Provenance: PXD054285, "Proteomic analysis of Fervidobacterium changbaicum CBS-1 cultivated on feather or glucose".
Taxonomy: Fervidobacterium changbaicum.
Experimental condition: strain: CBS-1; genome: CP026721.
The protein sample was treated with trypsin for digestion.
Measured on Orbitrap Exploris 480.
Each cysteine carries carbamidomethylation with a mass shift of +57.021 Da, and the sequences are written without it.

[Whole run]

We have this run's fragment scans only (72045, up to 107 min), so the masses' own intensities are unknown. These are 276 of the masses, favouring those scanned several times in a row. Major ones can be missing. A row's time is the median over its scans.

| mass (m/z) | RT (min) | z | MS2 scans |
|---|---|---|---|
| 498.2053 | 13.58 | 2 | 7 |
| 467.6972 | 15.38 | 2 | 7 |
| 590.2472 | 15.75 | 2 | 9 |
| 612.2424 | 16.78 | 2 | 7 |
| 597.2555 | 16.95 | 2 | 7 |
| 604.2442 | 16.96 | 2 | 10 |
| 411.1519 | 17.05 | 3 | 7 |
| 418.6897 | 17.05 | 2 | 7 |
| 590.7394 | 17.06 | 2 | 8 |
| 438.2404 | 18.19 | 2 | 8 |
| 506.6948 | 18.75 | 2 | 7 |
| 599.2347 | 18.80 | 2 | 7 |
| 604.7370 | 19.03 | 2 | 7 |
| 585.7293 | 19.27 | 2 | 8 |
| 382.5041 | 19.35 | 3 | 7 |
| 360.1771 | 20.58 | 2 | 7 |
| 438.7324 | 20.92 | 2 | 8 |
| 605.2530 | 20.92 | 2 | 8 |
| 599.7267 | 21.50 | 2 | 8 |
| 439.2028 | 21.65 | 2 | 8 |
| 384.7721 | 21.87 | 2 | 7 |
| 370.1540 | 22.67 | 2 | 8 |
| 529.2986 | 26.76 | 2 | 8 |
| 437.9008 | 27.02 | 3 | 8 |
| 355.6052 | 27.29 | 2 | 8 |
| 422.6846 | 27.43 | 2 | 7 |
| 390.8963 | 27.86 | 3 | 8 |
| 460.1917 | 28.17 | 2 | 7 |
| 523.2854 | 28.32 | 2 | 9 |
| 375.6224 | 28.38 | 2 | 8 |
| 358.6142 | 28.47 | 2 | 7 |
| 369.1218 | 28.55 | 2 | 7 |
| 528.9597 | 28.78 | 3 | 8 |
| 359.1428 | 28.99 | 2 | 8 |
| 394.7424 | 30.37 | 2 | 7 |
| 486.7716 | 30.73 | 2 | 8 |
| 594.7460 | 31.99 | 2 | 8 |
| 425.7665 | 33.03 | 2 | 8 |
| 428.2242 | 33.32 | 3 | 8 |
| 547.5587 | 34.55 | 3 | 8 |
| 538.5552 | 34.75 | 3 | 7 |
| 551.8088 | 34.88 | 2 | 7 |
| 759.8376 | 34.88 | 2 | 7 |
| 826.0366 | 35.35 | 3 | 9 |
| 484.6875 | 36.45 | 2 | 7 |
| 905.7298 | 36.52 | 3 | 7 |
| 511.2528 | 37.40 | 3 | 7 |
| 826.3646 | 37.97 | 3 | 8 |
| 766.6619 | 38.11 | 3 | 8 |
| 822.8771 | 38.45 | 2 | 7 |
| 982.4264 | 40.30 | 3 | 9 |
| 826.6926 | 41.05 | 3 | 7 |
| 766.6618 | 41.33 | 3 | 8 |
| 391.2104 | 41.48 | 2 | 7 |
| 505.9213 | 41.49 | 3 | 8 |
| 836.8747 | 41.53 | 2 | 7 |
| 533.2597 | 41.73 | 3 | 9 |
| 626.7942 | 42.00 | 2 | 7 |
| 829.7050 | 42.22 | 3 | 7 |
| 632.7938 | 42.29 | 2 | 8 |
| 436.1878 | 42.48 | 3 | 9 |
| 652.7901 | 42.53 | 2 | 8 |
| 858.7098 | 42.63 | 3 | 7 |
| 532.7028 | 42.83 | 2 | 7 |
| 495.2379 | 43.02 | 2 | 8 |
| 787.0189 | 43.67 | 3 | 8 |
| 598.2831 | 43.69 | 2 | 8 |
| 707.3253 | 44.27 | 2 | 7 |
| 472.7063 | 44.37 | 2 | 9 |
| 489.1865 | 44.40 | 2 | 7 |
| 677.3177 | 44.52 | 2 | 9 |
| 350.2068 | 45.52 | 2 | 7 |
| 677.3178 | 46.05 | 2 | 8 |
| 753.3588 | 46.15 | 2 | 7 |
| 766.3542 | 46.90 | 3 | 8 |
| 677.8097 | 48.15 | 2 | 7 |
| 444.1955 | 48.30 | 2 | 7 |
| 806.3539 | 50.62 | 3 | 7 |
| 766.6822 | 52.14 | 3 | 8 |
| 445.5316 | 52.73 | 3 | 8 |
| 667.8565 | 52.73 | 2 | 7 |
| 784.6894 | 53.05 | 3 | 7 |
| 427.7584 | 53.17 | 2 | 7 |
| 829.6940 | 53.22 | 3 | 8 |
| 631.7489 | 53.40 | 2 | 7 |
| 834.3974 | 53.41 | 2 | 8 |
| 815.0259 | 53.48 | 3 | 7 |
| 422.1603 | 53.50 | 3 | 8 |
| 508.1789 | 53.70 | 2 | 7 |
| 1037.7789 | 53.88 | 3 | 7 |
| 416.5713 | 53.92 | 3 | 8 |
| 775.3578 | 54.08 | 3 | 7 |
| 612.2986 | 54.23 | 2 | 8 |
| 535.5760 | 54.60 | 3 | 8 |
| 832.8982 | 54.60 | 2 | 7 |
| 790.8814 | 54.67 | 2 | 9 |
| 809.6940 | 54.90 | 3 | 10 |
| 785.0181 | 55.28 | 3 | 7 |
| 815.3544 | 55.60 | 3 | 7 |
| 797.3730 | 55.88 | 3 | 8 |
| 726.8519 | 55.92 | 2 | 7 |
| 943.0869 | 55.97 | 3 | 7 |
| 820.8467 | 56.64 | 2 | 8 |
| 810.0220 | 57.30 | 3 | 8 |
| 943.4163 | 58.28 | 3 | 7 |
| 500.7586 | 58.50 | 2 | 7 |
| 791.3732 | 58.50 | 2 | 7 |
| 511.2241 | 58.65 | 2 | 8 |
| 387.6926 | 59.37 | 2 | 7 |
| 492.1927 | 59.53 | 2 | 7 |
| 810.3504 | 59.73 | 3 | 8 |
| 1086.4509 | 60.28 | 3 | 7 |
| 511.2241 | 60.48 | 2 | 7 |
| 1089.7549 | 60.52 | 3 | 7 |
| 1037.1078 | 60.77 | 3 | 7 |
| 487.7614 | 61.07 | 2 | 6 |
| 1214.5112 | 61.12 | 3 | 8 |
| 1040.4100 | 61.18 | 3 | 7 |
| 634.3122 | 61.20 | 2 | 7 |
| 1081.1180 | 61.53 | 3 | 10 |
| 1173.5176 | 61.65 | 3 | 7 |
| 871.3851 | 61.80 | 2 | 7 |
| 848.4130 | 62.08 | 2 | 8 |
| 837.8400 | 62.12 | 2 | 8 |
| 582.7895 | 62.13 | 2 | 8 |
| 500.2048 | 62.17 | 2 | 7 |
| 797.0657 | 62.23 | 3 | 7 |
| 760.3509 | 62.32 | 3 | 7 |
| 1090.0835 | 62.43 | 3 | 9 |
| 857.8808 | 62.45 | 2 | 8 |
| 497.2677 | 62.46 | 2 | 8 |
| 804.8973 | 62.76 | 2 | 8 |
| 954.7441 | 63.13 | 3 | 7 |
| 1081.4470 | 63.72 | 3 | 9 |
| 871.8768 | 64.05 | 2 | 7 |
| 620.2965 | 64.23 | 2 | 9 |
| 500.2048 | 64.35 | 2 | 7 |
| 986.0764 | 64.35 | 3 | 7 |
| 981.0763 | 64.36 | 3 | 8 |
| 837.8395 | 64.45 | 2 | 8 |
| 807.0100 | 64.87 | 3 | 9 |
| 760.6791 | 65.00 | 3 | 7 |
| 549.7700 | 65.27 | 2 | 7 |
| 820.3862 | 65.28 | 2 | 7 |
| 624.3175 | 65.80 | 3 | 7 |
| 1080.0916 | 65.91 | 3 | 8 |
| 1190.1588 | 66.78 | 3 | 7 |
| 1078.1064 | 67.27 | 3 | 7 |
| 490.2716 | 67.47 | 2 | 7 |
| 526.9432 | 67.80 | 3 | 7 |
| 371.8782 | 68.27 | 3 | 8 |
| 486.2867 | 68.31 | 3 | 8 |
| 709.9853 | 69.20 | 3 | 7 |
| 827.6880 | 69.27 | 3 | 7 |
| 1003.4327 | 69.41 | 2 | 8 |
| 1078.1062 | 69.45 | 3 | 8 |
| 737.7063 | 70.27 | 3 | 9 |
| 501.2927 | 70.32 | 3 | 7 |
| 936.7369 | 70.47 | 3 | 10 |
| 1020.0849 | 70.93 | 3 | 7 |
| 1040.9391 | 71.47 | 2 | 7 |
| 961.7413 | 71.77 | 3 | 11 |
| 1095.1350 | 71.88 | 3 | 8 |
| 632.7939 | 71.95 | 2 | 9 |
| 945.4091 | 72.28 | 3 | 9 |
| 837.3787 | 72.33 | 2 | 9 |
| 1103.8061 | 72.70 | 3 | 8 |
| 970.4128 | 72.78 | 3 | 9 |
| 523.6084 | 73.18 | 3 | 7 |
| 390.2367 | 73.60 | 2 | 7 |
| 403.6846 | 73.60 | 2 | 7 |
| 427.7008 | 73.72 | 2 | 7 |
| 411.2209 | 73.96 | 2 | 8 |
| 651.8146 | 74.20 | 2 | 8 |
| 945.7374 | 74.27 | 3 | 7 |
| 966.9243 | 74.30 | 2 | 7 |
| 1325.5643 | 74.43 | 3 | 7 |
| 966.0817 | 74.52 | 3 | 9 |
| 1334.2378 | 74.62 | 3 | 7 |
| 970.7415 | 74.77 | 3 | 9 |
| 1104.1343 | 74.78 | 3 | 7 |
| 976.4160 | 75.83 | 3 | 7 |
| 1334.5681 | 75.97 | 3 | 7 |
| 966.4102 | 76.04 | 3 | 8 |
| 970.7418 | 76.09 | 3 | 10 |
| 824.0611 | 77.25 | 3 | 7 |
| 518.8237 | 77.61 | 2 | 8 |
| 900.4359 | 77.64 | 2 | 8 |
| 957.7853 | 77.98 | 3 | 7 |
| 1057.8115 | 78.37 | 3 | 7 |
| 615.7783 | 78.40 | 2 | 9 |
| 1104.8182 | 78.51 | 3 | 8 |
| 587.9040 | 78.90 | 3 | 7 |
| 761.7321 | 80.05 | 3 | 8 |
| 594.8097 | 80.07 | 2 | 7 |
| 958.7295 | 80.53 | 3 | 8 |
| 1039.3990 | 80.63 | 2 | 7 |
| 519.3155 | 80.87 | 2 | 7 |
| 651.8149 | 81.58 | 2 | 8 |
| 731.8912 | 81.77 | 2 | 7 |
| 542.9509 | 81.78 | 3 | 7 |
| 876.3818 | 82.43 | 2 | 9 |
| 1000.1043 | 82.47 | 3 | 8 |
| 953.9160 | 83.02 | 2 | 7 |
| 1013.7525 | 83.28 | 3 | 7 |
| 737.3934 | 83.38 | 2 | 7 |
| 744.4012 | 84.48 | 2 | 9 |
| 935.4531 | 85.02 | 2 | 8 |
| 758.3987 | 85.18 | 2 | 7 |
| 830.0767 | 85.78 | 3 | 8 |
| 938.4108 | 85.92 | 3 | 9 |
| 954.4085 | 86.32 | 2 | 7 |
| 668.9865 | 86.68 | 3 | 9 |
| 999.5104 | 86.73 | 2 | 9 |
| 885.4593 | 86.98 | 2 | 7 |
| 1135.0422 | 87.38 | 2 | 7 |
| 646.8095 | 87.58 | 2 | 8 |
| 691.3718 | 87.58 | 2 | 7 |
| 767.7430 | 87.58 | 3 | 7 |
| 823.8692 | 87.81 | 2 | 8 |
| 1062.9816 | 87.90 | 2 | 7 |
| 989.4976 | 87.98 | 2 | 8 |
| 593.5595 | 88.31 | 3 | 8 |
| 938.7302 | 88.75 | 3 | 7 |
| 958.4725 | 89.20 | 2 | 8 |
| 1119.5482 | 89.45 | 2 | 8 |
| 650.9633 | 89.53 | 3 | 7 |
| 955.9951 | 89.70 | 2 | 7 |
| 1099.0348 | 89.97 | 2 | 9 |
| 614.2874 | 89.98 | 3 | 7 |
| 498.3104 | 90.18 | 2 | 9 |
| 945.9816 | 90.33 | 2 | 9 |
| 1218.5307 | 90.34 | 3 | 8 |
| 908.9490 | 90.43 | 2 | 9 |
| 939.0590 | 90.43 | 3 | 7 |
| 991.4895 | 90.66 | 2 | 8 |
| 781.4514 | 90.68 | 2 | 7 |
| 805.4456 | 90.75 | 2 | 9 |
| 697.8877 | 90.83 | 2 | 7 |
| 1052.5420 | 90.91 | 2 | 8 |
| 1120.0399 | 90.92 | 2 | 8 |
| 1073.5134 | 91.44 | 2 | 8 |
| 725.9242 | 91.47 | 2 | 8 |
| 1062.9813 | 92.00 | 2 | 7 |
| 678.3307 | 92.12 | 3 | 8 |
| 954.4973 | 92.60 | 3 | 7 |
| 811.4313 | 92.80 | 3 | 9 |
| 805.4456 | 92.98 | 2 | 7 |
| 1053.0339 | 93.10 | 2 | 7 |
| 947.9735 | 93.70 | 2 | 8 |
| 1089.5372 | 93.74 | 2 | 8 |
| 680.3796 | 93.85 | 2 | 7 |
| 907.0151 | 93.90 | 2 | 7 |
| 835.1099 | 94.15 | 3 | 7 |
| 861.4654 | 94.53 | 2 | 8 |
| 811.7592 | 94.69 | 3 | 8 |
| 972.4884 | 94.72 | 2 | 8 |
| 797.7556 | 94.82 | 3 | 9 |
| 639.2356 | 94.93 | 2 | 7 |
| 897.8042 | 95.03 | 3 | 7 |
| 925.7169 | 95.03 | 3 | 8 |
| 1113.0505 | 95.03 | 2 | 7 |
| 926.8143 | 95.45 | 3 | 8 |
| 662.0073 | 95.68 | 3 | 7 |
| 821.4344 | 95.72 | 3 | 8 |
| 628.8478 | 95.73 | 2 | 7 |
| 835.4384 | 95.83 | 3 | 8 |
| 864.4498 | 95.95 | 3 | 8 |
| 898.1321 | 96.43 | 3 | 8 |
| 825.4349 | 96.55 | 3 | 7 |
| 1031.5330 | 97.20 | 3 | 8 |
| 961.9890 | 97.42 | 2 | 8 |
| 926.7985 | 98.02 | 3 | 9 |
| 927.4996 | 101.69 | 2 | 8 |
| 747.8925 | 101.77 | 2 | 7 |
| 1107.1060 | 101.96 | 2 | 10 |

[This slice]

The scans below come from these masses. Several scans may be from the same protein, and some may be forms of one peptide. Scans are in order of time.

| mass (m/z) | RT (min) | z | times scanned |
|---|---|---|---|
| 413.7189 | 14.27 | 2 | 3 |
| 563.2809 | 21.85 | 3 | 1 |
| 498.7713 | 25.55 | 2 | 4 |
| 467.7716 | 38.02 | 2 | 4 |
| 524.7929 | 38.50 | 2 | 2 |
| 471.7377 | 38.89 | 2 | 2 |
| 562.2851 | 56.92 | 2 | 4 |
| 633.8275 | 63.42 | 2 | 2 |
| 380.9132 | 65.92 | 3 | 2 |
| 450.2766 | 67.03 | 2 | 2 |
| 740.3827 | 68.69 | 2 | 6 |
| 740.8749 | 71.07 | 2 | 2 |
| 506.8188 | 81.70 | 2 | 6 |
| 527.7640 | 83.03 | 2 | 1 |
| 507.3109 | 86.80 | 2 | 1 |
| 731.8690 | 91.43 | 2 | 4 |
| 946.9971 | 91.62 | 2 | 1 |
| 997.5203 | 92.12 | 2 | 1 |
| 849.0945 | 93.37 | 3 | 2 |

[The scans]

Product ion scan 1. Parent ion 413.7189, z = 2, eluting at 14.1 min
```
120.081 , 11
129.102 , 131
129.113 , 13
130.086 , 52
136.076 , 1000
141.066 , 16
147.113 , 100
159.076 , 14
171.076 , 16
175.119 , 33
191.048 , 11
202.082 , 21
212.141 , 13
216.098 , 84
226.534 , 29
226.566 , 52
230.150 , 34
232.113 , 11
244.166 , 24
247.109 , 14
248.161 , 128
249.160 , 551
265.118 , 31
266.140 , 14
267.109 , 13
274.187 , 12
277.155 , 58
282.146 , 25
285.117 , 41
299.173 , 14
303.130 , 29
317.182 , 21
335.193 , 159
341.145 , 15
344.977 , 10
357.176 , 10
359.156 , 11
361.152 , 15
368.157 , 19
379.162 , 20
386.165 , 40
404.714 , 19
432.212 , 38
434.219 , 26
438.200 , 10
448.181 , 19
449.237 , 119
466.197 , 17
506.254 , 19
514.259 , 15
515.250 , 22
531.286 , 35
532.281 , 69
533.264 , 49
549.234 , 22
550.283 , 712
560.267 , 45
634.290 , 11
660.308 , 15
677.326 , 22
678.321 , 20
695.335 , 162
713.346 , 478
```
Best candidate: LYTNSTK
Probability correct: 0.99
Protein: Ig-like domain (Group 3) (CBS1_04245, A0ABX5QRR5)
Ion assignments: y1 147.11, y2 248.16, y3 335.19, y4 449.24, y5 550.28, y6 713.35, y6++ 357.18, b2 277.16, y1-H2O 129.10, y1-NH3 130.09, y2-H2O 230.15, y3-H2O 317.18, y4-NH3 432.21, y6-H2O 695.34, a2 249.16, precursor-H2O++ 404.71, int. NS 202.08, int. TN 216.10, int. YT-H2O 247.11, int. YT 265.12, int. TNS-H2O 285.12, int. TNS 303.13, int. YTN-H2O 361.15, int. YTN 379.16, int. YTNS 466.20, Imm-Y 136.08

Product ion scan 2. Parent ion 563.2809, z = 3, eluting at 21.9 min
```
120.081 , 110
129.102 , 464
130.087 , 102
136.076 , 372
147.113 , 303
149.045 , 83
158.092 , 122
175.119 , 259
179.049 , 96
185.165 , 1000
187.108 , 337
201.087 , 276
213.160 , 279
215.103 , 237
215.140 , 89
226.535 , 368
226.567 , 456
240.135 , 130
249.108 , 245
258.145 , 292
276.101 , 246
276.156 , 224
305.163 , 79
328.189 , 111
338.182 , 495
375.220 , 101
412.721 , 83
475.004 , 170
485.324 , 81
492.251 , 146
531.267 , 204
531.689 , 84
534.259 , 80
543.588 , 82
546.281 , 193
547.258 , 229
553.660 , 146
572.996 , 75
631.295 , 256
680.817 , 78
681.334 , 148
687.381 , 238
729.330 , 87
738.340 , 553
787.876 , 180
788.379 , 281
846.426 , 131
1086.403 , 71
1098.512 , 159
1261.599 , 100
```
Best candidate: IVDVYDHNDNKVEK
Probability correct: 0.99
Protein: Ig-like domain (Group 3) (CBS1_04245, A0ABX5QRR5)
Ion assignments: y1 147.11, y2 276.16, y3 375.22, y7 846.43, y8++ 492.25, y9 1098.51, y10 1261.60, y10++ 631.30, y11++ 680.82, y12++ 738.34, y13++ 787.88, b2 213.16, b3 328.19, y1-H2O 129.10, y1-NH3 130.09, y2-H2O 258.15, y12-H2O++ 729.33, a2 185.17, int. VD-CO 187.11, int. VD 215.10, Imm-Y 136.08, y13++ iso1 788.38

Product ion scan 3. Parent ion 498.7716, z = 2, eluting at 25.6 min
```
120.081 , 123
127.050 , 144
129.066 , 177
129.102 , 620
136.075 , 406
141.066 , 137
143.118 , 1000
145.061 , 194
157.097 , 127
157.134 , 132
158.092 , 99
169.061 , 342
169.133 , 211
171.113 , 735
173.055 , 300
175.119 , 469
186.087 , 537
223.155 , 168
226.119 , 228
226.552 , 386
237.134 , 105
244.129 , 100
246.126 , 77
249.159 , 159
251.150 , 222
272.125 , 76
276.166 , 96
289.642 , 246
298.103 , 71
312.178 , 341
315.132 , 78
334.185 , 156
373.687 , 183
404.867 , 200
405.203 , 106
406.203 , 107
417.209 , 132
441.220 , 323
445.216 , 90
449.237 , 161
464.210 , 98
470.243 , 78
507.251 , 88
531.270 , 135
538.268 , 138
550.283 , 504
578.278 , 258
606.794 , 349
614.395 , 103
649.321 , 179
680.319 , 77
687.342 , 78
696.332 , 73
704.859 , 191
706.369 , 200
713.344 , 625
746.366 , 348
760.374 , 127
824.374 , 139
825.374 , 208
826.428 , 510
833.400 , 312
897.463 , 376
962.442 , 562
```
Relative to scan 1, this peptide measures about 170.11 Da heavier. Recurring here: scan 1's y4, y5 and y6.
Best candidate: VALYTNSTK
Probability correct: 0.99
Protein: Ig-like domain (Group 3) (CBS1_04245, A0ABX5QRR5)
Ion assignments: y4 449.24, y5 550.28, y6 713.34, y7 826.43, y8 897.46, b2 171.11, y1-H2O 129.10, y7-NH3++ 405.20, b8-NH3 833.40, a2 143.12, Imm-Y 136.08

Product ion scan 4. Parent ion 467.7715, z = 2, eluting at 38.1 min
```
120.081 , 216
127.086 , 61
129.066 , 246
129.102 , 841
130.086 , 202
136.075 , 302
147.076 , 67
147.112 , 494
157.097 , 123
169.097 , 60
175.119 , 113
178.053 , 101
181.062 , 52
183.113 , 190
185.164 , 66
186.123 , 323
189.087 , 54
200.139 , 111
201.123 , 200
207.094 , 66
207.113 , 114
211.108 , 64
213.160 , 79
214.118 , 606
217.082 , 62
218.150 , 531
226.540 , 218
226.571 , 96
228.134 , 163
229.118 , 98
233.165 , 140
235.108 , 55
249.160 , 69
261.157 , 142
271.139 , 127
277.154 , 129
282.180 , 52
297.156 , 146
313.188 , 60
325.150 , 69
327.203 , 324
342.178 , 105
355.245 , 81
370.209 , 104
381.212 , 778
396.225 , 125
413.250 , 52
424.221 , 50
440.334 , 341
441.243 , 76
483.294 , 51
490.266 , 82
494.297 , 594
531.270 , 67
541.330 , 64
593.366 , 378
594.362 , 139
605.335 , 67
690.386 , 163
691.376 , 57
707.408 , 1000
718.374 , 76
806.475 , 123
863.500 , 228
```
Best candidate: AGVNVIYAK
Probability correct: 0.99
Protein: Ig-like domain (Group 3) (CBS1_04245, A0ABX5QRR5)
Ion assignments: y1 147.11, y2 218.15, y3 381.21, y4 494.30, y5 593.37, y6 707.41, y7 806.48, y8 863.50, b2 129.07, b3 228.13, b4 342.18, b5 441.24, y1-H2O 129.10, y1-NH3 130.09, y2-NH3 201.12, y6-NH3 690.39, b4-NH3 325.15, b5-NH3 424.22, a3 200.14, a5 413.25, int. GV 157.10, int. VI-CO 185.16, int. VN-CO 186.12, int. YA-CO 207.11, int. VI 213.16, int. VN 214.12, int. YA 235.11, int. IY-CO 249.16, int. GVN 271.14, int. IY 277.15, int. VNV 313.19, int. NVI 327.20, int. GVNV 370.21, int. NVIY 490.27, Imm-Y 136.08

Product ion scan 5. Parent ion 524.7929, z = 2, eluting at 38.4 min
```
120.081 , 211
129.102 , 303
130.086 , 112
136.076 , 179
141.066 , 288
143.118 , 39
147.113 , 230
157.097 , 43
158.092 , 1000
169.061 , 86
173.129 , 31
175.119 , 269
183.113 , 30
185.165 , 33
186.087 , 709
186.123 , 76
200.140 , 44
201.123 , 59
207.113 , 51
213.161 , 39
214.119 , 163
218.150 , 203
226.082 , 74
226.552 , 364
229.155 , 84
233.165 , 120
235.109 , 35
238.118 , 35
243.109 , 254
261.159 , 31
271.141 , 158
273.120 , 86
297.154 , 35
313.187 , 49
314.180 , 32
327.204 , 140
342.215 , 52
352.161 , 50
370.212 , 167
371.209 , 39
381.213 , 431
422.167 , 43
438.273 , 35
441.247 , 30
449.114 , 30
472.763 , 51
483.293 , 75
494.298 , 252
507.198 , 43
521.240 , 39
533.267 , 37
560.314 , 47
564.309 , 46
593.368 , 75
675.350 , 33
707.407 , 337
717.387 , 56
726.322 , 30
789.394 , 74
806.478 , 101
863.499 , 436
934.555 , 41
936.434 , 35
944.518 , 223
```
Compared with scan 4, the neutral mass is about 114.04 Da heavier. Shared peaks include that scan's y1, y2, y3, y4, y5, y6, y7 and y8. Moved by the same mass: scan 4's b2 to 243.11 (b3 here).
Best candidate: NAGVNVIYAK
Probability correct: 0.99
Protein: Ig-like domain (Group 3) (CBS1_04245, A0ABX5QRR5)
Ion assignments: y1 147.11, y2 218.15, y3 381.21, y4 494.30, y5 593.37, y6 707.41, y7 806.48, y8 863.50, b2 186.09, b3 243.11, y1-H2O 129.10, y1-NH3 130.09, y2-H2O 200.14, y2-NH3 201.12, b2-NH3 169.06, b3-NH3 226.08, a2 158.09, int. GV 157.10, int. VI-CO 185.17, int. VN-CO 186.12, int. YA-CO 207.11, int. VI 213.16, int. VN 214.12, int. YA 235.11, int. GVN 271.14, int. VNV 313.19, int. NVI 327.20, int. GVNV 370.21, Imm-Y 136.08

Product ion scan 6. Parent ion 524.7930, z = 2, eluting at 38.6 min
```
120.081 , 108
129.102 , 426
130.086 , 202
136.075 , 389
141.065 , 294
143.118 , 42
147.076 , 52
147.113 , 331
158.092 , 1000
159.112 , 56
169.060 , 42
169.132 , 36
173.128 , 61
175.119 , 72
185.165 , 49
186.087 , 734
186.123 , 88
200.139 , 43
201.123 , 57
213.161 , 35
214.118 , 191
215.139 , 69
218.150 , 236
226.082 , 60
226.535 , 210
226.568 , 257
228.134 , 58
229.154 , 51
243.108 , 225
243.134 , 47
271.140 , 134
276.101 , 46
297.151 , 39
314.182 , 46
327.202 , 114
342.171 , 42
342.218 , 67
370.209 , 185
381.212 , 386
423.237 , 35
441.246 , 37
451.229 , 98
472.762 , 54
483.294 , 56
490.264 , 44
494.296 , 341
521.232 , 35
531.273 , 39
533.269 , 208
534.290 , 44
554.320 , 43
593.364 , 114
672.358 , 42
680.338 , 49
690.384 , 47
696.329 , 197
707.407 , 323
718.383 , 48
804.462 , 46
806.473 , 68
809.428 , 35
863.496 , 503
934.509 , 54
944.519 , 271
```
Same precursor as scan 5 and at about the same time. Recurring here: scan 5's y1, y2, y3, y4, y5, y6, y7 and y8.
Best candidate: NAGVNVIYAK
Probability correct: 0.99
Protein: Ig-like domain (Group 3) (CBS1_04245, A0ABX5QRR5)
Ion assignments: y1 147.11, y2 218.15, y3 381.21, y4 494.30, y5 593.36, y6 707.41, y7 806.47, y8 863.50, b2 186.09, b3 243.11, y1-H2O 129.10, y1-NH3 130.09, y2-H2O 200.14, y2-NH3 201.12, y6-NH3 690.38, b2-NH3 169.06, b3-NH3 226.08, a2 158.09, int. VI-CO 185.17, int. VN-CO 186.12, int. VI 213.16, int. VN 214.12, int. AGV 228.13, int. GVN 271.14, int. NVI 327.20, int. GVNV 370.21, int. NVIY 490.26, Imm-Y 136.08

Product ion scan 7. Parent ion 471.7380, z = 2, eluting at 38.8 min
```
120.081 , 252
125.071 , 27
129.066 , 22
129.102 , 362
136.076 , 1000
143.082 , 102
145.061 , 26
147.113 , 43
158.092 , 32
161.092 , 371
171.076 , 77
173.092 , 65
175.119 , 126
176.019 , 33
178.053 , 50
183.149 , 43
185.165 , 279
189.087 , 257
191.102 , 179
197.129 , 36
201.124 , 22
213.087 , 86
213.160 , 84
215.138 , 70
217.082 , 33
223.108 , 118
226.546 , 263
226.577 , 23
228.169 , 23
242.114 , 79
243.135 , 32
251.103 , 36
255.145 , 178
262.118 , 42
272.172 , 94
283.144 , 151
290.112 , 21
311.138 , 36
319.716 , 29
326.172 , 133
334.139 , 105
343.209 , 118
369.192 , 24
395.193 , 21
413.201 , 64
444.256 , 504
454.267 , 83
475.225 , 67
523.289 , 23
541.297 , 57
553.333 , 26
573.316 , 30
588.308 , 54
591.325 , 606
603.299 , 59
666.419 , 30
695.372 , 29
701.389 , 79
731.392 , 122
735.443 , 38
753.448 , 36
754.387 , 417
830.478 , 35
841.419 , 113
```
Best candidate: TSYFTAPR
Probability correct: 0.99
Protein: Ig-like domain (Group 3) (CBS1_04245, A0ABX5QRR5)
Ion assignments: y1 175.12, y2 272.17, y3 343.21, y4 444.26, y5 591.33, y6 754.39, y7 841.42, b2 189.09, y1-NH3 158.09, y2-NH3 255.15, y5-H2O 573.32, b2-H2O 171.08, b3-H2O 334.14, a2 161.09, int. TA 173.09, int. SY-CO 223.11, int. SY 251.10, int. YF-CO 283.14, int. YF 311.14, Imm-F 120.08, Imm-Y 136.08

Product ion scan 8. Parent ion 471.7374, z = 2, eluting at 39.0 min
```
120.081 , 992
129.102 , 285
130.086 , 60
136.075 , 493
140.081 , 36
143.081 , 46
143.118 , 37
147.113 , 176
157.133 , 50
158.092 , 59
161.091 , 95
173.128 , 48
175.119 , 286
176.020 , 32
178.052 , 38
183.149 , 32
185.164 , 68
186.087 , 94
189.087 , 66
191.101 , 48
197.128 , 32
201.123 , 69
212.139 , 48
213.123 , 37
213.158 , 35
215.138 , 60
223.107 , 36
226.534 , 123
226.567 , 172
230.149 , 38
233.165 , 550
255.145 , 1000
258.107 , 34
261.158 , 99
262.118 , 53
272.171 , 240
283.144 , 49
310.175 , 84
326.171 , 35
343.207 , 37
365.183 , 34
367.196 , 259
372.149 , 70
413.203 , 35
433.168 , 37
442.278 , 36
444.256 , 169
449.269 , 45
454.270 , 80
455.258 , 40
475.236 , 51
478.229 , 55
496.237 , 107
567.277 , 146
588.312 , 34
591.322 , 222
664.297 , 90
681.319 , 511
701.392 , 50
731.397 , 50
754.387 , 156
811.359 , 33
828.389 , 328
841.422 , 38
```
The same precursor as scan 7 and at about the same time. Shared peaks include that scan's b2, y1, y2, y3, y4, y5, y6 and y7.
Best candidate: TSYFTAPR
Probability correct: 0.99
Protein: Ig-like domain (Group 3) (CBS1_04245, A0ABX5QRR5)
Ion assignments: y1 175.12, y2 272.17, y3 343.21, y4 444.26, y5 591.32, y6 754.39, y7 841.42, b2 189.09, y1-NH3 158.09, y2-NH3 255.15, a2 161.09, Imm-F 120.08, Imm-Y 136.08
Likely co-fragmented peptide: LFNAEGYK (2+), giving y1 147.11, b2 261.16, y2 310.18, y3 367.20, y4 496.24, y5 567.28, y6 681.32, y7 828.39

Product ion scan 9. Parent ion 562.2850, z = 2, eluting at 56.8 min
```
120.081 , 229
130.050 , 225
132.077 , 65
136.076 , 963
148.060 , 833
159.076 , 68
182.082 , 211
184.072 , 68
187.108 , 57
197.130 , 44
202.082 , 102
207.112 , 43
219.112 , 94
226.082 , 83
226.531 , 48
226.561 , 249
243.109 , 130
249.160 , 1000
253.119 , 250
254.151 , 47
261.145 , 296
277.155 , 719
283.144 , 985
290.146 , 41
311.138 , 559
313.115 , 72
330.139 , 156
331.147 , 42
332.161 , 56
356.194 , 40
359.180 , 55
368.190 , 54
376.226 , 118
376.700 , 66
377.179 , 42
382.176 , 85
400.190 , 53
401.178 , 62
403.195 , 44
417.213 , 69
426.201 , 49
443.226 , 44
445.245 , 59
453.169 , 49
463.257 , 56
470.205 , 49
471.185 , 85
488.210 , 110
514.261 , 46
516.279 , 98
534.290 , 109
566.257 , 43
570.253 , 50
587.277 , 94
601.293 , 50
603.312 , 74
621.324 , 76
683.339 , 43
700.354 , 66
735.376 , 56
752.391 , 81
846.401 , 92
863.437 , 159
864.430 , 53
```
Best candidate: LYVSASNQLE
Probability correct: 0.99
Protein: Ig-like domain (Group 3) (CBS1_04245, A0ABX5QRR5)
Ion assignments: y1 148.06, y2 261.15, b2 277.16, b3 376.23, b4 463.26, b5 534.29, b6 621.32, b7 735.38, b8 863.44, y1-H2O 130.05, b4-H2O 445.25, b5-H2O 516.28, b6-H2O 603.31, b8-NH3 846.40, a2 249.16, int. SA 159.08, int. SN-H2O 184.07, int. VS 187.11, int. SN 202.08, int. NQ 243.11, int. SNQ 330.14, int. NQL 356.19, int. ASNQ 401.18, int. SNQL 443.23, Imm-Y 136.08

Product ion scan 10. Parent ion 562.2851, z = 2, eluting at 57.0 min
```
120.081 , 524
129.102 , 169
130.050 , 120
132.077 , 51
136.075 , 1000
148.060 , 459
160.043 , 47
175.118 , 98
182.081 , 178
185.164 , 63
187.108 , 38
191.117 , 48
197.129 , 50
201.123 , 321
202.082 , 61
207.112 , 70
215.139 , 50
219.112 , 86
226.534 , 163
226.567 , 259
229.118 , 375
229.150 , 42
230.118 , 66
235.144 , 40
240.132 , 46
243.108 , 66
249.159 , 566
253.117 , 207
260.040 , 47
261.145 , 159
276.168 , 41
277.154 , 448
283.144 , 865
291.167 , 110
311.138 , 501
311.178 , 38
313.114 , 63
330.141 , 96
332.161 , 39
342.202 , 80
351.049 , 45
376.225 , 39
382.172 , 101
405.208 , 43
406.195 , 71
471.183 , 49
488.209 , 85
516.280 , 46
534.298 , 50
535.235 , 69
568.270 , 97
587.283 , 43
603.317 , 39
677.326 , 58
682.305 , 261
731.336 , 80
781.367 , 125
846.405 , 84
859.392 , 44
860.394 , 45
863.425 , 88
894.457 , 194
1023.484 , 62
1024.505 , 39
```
Same precursor as scan 9 and at about the same time. The peaks in common include scan 9's b2, b3, b5, b8, y1 and y2.
Best candidate: LYVSASNQLE
Probability correct: 0.99
Protein: Ig-like domain (Group 3) (CBS1_04245, A0ABX5QRR5)
Ion assignments: y1 148.06, y2 261.15, b2 277.15, b3 376.23, b5 534.30, b8 863.43, y1-H2O 130.05, b5-H2O 516.28, b6-H2O 603.32, b8-NH3 846.41, a2 249.16, int. SNQ 330.14, Imm-Y 136.08

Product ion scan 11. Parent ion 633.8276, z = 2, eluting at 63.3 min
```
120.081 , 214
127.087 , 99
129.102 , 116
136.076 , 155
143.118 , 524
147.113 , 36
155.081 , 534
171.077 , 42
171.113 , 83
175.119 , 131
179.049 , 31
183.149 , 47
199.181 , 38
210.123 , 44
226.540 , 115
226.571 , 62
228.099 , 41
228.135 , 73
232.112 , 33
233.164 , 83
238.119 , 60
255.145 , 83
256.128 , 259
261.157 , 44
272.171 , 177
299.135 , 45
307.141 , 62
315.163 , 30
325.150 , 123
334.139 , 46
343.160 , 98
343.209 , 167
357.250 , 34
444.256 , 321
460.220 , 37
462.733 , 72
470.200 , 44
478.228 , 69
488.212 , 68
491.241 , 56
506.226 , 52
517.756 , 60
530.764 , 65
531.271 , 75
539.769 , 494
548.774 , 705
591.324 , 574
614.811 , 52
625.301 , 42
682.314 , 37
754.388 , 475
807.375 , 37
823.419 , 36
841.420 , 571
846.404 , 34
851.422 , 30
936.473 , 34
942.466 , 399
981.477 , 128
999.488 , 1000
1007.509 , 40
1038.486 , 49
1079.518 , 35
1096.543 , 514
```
Against scan 7, this peptide measures about 324.18 Da heavier. Recurring here: that scan's y1, y2, y3, y4, y5, y6 and y7.
Best candidate: GIPGTSYFTAPR
Probability correct: 0.99
Protein: Ig-like domain (Group 3) (CBS1_04245, A0ABX5QRR5)
Ion assignments: y1 175.12, y2 272.17, y3 343.21, y4 444.26, y5 591.32, y6 754.39, y7 841.42, y8 942.47, y9 999.49, y10 1096.54, y10++ 548.77, b2 171.11, y2-NH3 255.15, y8-H2O++ 462.73, y9-H2O 981.48, y9-H2O++ 491.24, y10-NH3 1079.52, y10-H2O++ 539.77, a2 143.12, int. PG-CO 127.09, int. PG 155.08, int. PGT-H2O 238.12, int. PGT 256.13, int. PGTS 343.16, int. PGTSY 506.23, Imm-F 120.08, Imm-Y 136.08

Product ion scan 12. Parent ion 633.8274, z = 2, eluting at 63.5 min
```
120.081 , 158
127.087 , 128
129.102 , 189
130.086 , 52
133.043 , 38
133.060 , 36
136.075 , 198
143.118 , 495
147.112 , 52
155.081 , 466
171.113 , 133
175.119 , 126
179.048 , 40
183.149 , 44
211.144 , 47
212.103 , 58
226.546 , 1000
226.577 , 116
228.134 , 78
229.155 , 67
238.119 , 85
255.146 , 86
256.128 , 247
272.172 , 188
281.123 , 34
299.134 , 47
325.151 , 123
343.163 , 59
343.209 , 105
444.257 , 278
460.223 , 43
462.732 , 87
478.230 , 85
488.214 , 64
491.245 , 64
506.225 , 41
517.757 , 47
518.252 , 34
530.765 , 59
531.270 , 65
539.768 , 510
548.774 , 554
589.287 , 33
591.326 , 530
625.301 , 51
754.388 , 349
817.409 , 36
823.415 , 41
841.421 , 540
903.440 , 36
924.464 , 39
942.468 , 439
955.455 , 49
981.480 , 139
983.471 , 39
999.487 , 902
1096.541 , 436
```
Same precursor as scan 11 and at about the same time. Recurring here: scan 11's y4, y5, y6, y7, y8, y9, y10 and y10++.
Best candidate: GIPGTSYFTAPR
Probability correct: 0.99
Protein: Ig-like domain (Group 3) (CBS1_04245, A0ABX5QRR5)
Ion assignments: y1 175.12, y2 272.17, y3 343.21, y4 444.26, y5 591.33, y6 754.39, y7 841.42, y8 942.47, y9 999.49, y10 1096.54, y10++ 548.77, b2 171.11, y2-NH3 255.15, y8-H2O++ 462.73, y9-H2O 981.48, y9-H2O++ 491.25, y10-H2O++ 539.77, a2 143.12, int. PG-CO 127.09, int. PG 155.08, int. IP-CO 183.15, int. IP 211.14, int. PGT-H2O 238.12, int. PGT 256.13, int. PGTS 343.16, int. PGTSY 506.23, Imm-F 120.08, Imm-Y 136.08

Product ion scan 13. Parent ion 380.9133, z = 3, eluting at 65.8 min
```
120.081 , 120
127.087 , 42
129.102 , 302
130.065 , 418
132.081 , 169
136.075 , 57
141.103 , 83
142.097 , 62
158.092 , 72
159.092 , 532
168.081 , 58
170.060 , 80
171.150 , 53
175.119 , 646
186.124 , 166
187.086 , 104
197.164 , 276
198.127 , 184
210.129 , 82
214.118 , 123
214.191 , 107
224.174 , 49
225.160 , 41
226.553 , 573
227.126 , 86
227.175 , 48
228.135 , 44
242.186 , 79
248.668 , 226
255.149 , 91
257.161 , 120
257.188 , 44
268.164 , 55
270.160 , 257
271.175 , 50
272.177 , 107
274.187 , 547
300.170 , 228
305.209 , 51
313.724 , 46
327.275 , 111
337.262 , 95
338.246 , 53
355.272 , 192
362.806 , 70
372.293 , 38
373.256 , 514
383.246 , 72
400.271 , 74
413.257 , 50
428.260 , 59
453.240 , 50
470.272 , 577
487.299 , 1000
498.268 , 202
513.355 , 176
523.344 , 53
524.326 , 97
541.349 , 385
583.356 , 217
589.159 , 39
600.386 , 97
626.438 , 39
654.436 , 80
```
Best candidate: KIIWLNVVR
Probability correct: 0.99
Protein: Ig-like domain (Group 3) (CBS1_04245, A0ABX5QRR5)
Ion assignments: y1 175.12, y2 274.19, y3 373.26, y4 487.30, y5 600.39, b2 242.19, b3 355.27, b4 541.35, b4++ 271.18, b5 654.44, y1-NH3 158.09, y2-NH3 257.16, y4-NH3 470.27, y5-NH3 583.36, b2-H2O 224.17, b2-NH3 225.16, b3-H2O 337.26, b3-NH3 338.25, b4-H2O 523.34, b4-NH3 524.33, a2 214.19, a3 327.28, a4 513.36, a5 626.44, int. NV-CO 186.12, int. NV 214.12, int. II 227.18, int. LN 228.14, int. IW-CO 272.18, int. IW 300.17, int. IIW 413.26, Imm-W 159.09

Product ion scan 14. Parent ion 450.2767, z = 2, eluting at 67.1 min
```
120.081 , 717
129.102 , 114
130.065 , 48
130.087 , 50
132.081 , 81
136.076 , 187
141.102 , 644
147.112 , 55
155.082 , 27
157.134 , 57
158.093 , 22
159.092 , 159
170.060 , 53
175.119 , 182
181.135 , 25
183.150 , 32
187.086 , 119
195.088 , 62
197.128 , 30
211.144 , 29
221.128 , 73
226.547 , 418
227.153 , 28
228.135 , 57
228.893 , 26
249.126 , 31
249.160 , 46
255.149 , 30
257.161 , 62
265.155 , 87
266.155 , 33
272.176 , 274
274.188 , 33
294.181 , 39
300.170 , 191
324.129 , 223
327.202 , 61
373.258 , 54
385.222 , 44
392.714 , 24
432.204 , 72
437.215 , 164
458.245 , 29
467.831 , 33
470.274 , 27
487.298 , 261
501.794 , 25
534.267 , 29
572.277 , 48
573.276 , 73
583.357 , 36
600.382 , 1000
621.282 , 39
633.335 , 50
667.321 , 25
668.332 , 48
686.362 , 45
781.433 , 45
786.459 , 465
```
Relative to scan 13, the neutral mass is about 241.18 Da lighter. Recurring here: scan 13's y1, y2, y3, y4 and y5. Moved by the same mass: scan 13's b4 to 300.17 (b2 here).
Best candidate: IWLNVVR
Probability correct: 0.99
Protein: Ig-like domain (Group 3) (CBS1_04245, A0ABX5QRR5)
Ion assignments: y1 175.12, y2 274.19, y3 373.26, y4 487.30, y5 600.38, y6 786.46, b2 300.17, y1-NH3 158.09, y2-NH3 257.16, y4-NH3 470.27, y5-NH3 583.36, y6-NH3++ 385.22, a2 272.18, int. LNV 327.20, Imm-W 159.09

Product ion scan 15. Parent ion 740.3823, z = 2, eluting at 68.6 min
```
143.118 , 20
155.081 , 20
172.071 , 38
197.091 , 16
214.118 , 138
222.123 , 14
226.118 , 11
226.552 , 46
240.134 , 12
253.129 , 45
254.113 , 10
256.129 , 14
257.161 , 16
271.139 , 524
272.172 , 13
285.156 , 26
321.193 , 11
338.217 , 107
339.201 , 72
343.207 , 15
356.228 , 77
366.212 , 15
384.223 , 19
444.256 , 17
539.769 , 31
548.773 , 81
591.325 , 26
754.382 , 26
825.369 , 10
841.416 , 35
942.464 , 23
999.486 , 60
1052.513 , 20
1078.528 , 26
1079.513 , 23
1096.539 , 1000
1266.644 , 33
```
Compared with scan 11, this peptide measures about 213.11 Da heavier. The peaks in common include that scan's y4, y5, y6, y7, y8, y9, y10 and y10++. Shifted by that mass: that scan's b2 to 384.22 (b4 here).
Best candidate: VNGIPGTSYFTAPR
Probability correct: 0.99
Protein: Ig-like domain (Group 3) (CBS1_04245, A0ABX5QRR5)
Ion assignments: y2 272.17, y3 343.21, y4 444.26, y5 591.33, y6 754.38, y7 841.42, y8 942.46, y9 999.49, y10 1096.54, y10++ 548.77, y12 1266.64, b2 214.12, b3 271.14, b4 384.22, y10-H2O 1078.53, y10-NH3 1079.51, y10-H2O++ 539.77, b2-NH3 197.09, b3-H2O 253.13, b3-NH3 254.11, b4-H2O 366.21, a4 356.23, int. PG 155.08, int. NG 172.07, int. PGT 256.13, int. NGI 285.16

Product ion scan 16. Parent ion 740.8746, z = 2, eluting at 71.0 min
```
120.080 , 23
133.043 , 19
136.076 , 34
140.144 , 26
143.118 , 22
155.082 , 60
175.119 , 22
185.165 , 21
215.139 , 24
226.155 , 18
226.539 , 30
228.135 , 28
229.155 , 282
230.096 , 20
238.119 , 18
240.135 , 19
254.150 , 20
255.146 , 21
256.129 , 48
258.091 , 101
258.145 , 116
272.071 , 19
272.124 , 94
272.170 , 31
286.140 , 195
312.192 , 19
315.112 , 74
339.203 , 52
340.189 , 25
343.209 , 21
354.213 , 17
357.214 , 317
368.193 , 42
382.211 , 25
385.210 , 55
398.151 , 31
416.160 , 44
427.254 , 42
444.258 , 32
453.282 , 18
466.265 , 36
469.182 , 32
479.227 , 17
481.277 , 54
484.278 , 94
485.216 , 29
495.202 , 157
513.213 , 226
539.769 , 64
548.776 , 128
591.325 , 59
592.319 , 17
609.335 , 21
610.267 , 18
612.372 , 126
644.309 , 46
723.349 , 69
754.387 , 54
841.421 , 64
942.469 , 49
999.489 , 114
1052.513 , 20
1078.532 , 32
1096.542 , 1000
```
Compared with scan 15, the neutral mass is about 0.98 Da heavier. Recurring here: scan 15's y4, y5, y6, y7, y8, y9, y10 and y10++. Moved by the same mass: scan 15's b3 to 272.12, b4 to 385.21.
Best candidate: VN(deam)GIPGTSYFTAPR
Probability correct: 0.98
Protein: Ig-like domain (Group 3) (CBS1_04245, A0ABX5QRR5)
Ion assignments: y1 175.12, y2 272.17, y3 343.21, y4 444.26, y5 591.33, y6 754.39, y7 841.42, y8 942.47, y9 999.49, y10 1096.54, y10++ 548.78, b3 272.12, b4 385.21, y2-NH3 255.15, y10-H2O 1078.53, y10-H2O++ 539.77, a4 357.21, int. PG 155.08, int. PGT-H2O 238.12, int. PGT 256.13, int. N(deam)GI 286.14, Imm-F 120.08, Imm-Y 136.08

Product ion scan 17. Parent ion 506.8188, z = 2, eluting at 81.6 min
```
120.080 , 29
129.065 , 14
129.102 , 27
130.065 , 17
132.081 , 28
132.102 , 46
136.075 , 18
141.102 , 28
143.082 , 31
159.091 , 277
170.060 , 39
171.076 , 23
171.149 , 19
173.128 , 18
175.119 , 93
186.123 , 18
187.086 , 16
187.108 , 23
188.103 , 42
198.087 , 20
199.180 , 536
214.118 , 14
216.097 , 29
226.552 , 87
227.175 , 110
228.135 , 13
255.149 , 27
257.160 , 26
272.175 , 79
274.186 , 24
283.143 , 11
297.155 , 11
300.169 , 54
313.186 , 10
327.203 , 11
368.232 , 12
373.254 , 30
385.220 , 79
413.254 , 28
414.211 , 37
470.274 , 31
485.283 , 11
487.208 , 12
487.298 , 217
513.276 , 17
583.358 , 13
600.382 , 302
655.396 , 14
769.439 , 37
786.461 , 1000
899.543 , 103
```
Compared with scan 14, this peptide measures about 113.08 Da heavier. Shared peaks include that scan's y1, y2, y3, y4, y5 and y6. Shifted by that mass: that scan's b2 to 413.25 (b3 here).
Best candidate: IIWLNVVR
Probability correct: 0.99
Protein: Ig-like domain (Group 3) (CBS1_04245, A0ABX5QRR5)
Ion assignments: y1 175.12, y2 274.19, y3 373.25, y4 487.30, y5 600.38, y6 786.46, y7 899.54, b2 227.18, b3 413.25, y2-NH3 257.16, y4-NH3 470.27, y5-NH3 583.36, y6-NH3 769.44, y6-NH3++ 385.22, a2 199.18, int. NV-CO 186.12, int. NV 214.12, int. LN 228.14, int. IW-CO 272.18, int. IW 300.17, int. NVV 313.19, int. LNV 327.20, int. WLN 414.21, Imm-W 159.09

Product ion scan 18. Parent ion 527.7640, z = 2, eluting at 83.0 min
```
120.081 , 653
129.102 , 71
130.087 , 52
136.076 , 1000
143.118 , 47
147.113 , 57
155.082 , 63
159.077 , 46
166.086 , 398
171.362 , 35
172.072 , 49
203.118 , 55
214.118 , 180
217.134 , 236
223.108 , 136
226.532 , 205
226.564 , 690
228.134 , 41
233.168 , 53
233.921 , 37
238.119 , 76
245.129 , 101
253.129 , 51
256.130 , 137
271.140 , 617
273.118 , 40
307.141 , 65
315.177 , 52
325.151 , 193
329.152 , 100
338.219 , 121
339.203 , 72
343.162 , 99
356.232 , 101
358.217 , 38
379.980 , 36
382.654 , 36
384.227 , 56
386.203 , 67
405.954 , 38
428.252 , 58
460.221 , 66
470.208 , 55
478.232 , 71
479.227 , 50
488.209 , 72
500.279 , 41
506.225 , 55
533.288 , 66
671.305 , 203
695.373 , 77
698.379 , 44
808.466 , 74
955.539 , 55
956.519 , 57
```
Compared with scan 15, this peptide measures about 425.24 Da lighter. Recurring here: that scan's b2, b3 and b4. Moved by the same mass: scan 15's y5 to 166.09 (y1 here), y6 to 329.15 (y2 here), y10 to 671.31 (y6 here).
Best candidate: VNGIPGTSYF
Probability correct: 0.98
Protein: Ig-like domain (Group 3) (CBS1_04245, A0ABX5QRR5)
Ion assignments: y1 166.09, y2 329.15, y6 671.31, b2 214.12, b3 271.14, b4 384.23, b3-H2O 253.13, a4 356.23, int. PG 155.08, int. GT 159.08, int. NG 172.07, int. PGT-H2O 238.12, int. PGT 256.13, int. PGTS 343.16, int. PGTSY 506.23, Imm-F 120.08, Imm-Y 136.08

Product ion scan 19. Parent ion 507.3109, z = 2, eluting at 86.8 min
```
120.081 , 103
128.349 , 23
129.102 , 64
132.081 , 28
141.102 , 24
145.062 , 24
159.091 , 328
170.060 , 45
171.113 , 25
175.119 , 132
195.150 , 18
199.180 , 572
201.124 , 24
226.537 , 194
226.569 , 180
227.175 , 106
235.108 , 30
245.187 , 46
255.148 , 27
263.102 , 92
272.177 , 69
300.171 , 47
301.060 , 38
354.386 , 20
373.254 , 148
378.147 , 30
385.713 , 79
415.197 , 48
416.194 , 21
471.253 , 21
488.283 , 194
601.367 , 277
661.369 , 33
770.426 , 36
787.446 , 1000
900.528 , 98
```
Relative to scan 17, the neutral mass is about 0.98 Da heavier. Recurring here: that scan's b2, y1 and y3. Shifted by that mass: scan 17's y4 to 488.28, y5 to 601.37, y6 to 787.45, y7 to 900.53.
Best candidate: IIWLN(deam)VVR
Probability correct: 0.99
Protein: Ig-like domain (Group 3) (CBS1_04245, A0ABX5QRR5)
Ion assignments: y1 175.12, y3 373.25, y4 488.28, y5 601.37, y6 787.45, y7 900.53, b2 227.18, y4-NH3 471.25, y6-NH3 770.43, y6-NH3++ 385.71, a2 199.18, int. IW-CO 272.18, int. IW 300.17, int. WLN(deam) 415.20, Imm-W 159.09

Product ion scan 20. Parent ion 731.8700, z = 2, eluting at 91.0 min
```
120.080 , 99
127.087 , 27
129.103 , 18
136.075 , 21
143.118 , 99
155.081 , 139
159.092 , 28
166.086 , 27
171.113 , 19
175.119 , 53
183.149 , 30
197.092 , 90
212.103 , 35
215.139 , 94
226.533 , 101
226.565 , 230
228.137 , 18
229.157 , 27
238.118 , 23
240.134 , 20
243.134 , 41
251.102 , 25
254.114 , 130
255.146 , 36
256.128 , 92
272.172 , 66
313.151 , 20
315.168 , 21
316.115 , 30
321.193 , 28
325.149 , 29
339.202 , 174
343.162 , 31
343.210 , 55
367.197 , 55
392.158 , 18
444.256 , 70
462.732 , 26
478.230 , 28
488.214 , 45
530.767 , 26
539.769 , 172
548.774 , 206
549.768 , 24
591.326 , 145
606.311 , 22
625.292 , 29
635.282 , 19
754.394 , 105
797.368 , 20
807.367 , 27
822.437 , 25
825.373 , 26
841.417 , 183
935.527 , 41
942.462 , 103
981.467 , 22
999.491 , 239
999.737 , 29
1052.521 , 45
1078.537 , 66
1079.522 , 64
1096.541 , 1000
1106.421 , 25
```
Against scan 15, this peptide measures about 17.02 Da lighter. Shared peaks include that scan's y4, y5, y6, y7, y8, y9, y10 and y10++. Moved by the same mass: scan 15's b2 to 197.09, b3 to 254.11, b4 to 367.20.
Best candidate: VN(-nh3)GIPGTSYFTAPR
Probability correct: 0.75
Protein: Ig-like domain (Group 3) (CBS1_04245, A0ABX5QRR5), if the peptide is right
Ion assignments: y1 175.12, y2 272.17, y3 343.21, y4 444.26, y5 591.33, y6 754.39, y7 841.42, y8 942.46, y9 999.49, y10 1096.54, y10++ 548.77, b2 197.09, b3 254.11, b4 367.20, y2-NH3 255.15, y8-H2O++ 462.73, y9-H2O 981.47, y10-H2O 1078.54, y10-NH3 1079.52, y10-H2O++ 539.77, a4 339.20, int. PG-CO 127.09, int. GI-CO 143.12, int. PG 155.08, int. GI 171.11, int. PGT-H2O 238.12, int. SY 251.10, int. PGT 256.13, int. PGTS 343.16, Imm-F 120.08, Imm-Y 136.08

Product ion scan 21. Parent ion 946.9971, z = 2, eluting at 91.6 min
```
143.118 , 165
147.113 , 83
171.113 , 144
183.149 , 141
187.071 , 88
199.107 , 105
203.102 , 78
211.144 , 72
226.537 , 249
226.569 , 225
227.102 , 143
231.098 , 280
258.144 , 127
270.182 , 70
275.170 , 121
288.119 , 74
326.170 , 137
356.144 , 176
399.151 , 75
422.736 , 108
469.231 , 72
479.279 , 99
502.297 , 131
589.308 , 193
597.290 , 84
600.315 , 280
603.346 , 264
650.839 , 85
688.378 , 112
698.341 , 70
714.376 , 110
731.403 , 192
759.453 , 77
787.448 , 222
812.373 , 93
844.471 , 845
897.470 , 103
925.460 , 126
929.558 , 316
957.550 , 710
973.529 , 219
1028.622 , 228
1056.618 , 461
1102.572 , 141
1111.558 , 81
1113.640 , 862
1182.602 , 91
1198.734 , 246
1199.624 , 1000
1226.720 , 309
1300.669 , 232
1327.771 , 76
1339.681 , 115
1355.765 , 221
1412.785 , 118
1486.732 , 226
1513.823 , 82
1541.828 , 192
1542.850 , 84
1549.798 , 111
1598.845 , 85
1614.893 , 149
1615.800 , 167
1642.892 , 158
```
Best candidate: TEIPIDIDVALYTNSTK
Probability correct: 0.65
Protein: Ig-like domain (Group 3) (CBS1_04245, A0ABX5QRR5), if the peptide is right
Ion assignments: y1 147.11, y10 1111.56, y12 1339.68, y14 1549.80, b2 231.10, b8 897.47, b3-H2O 326.17, a2 203.10

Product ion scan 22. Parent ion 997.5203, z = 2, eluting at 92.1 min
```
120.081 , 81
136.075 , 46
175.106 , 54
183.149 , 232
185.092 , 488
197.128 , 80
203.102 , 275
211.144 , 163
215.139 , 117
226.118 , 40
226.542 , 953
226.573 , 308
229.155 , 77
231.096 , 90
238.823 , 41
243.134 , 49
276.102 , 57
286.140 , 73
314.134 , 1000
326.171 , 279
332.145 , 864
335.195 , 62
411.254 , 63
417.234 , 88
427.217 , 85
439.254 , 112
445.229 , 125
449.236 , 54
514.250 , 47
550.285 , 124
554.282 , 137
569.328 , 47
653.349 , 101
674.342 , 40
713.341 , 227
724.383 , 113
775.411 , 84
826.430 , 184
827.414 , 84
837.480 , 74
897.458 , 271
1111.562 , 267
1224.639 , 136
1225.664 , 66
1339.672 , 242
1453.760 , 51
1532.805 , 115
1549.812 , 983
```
Against scan 3, the neutral mass is about 997.50 Da heavier. Shared peaks include that scan's y4, y5, y6, y7 and y8.
Best candidate: TTEIPIDIDVALYTNSTK
Probability correct: 0.99
Protein: Ig-like domain (Group 3) (CBS1_04245, A0ABX5QRR5)
Ion assignments: y3 335.20, y4 449.24, y5 550.29, y6 713.34, y7 826.43, y8 897.46, y10 1111.56, y11 1224.64, y12 1339.67, y14 1549.81, y14++ 775.41, b2 203.10, b3 332.15, b4 445.23, y14-NH3 1532.81, b2-H2O 185.09, b3-H2O 314.13, b4-H2O 427.22, a2 175.11, a4 417.23, int. IP-CO 183.15, int. IP 211.14, int. EI-CO 215.14, int. TE 231.10, int. EI 243.13, int. DVA 286.14, int. PID 326.17, int. IPID 439.25, int. PIDID 554.28, int. PIDIDV 653.35, Imm-Y 136.08

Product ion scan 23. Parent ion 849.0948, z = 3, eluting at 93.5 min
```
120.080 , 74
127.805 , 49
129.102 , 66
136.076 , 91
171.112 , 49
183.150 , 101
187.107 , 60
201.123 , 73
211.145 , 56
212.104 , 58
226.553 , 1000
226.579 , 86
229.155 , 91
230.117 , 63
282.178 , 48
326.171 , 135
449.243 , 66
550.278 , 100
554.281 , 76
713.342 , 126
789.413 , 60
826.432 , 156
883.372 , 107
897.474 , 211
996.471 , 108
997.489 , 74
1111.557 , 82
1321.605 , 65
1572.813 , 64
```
Best candidate: ASAAQTTTEIPIDIDVALYTNSTK + a sodium ion in place of a proton (+21.982 Da) (site open)
Probability correct: 0.40
Protein: Ig-like domain (Group 3) (CBS1_04245, A0ABX5QRR5), if the peptide is right
Ion assignments: y4 449.24, y5 550.28, y6 713.34, y7 826.43, y8 897.47, y10 1111.56, b3 230.12, b9 883.37, b10 996.47, b13 1321.61, y1-H2O 129.10, b3-H2O 212.10, int. PID 326.17, int. PIDID 554.28, Imm-Y 136.08

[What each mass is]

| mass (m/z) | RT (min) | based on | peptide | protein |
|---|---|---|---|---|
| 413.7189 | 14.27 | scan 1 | LYTNSTK | Ig-like domain (Group 3) (A0ABX5QRR5) |
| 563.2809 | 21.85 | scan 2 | IVDVYDHNDNKVEK | Ig-like domain (Group 3) (A0ABX5QRR5) |
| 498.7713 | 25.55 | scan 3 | VALYTNSTK | Ig-like domain (Group 3) (A0ABX5QRR5) |
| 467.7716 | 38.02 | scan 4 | AGVNVIYAK | Ig-like domain (Group 3) (A0ABX5QRR5) |
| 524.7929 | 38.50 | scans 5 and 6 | NAGVNVIYAK | Ig-like domain (Group 3) (A0ABX5QRR5) |
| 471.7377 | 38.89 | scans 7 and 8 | TSYFTAPR | Ig-like domain (Group 3) (A0ABX5QRR5) |
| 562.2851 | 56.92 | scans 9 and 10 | LYVSASNQLE | Ig-like domain (Group 3) (A0ABX5QRR5) |
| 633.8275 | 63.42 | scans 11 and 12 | GIPGTSYFTAPR | Ig-like domain (Group 3) (A0ABX5QRR5) |
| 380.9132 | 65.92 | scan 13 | KIIWLNVVR | Ig-like domain (Group 3) (A0ABX5QRR5) |
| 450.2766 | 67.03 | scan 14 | IWLNVVR | Ig-like domain (Group 3) (A0ABX5QRR5) |
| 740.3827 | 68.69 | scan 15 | VNGIPGTSYFTAPR | Ig-like domain (Group 3) (A0ABX5QRR5) |
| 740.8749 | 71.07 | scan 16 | VN(deam)GIPGTSYFTAPR | Ig-like domain (Group 3) (A0ABX5QRR5) |
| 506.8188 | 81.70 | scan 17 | IIWLNVVR | Ig-like domain (Group 3) (A0ABX5QRR5) |
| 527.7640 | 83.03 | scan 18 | VNGIPGTSYF | Ig-like domain (Group 3) (A0ABX5QRR5) |
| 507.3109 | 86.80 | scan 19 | IIWLN(deam)VVR | Ig-like domain (Group 3) (A0ABX5QRR5) |
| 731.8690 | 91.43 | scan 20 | VN(-nh3)GIPGTSYFTAPR (uncertain) | Ig-like domain (Group 3) (A0ABX5QRR5), if the peptide is right |
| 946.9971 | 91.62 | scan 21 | TEIPIDIDVALYTNSTK (uncertain) | Ig-like domain (Group 3) (A0ABX5QRR5), if the peptide is right |
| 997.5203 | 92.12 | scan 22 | TTEIPIDIDVALYTNSTK | Ig-like domain (Group 3) (A0ABX5QRR5) |
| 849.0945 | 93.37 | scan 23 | ASAAQTTTEIPIDIDVALYTNSTK + a sodium ion in place of a proton (+21.982 Da) (site open) (only a guess) | Ig-like domain (Group 3) (A0ABX5QRR5), if the peptide is right |

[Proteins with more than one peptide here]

- Scans 1, 2, 3, 4, 5, 6, 7, 8, 9, 10, 11, 12, 13, 14, 15, 16, 17, 18, 19 and 22: 14 peptides of Ig-like domain (Group 3) (CBS1_04245, A0ABX5QRR5). These scans cover residues 212-229, 256-289 and 304-325 of its 656 residues. Scans 20, 21 and 23 may belong here too.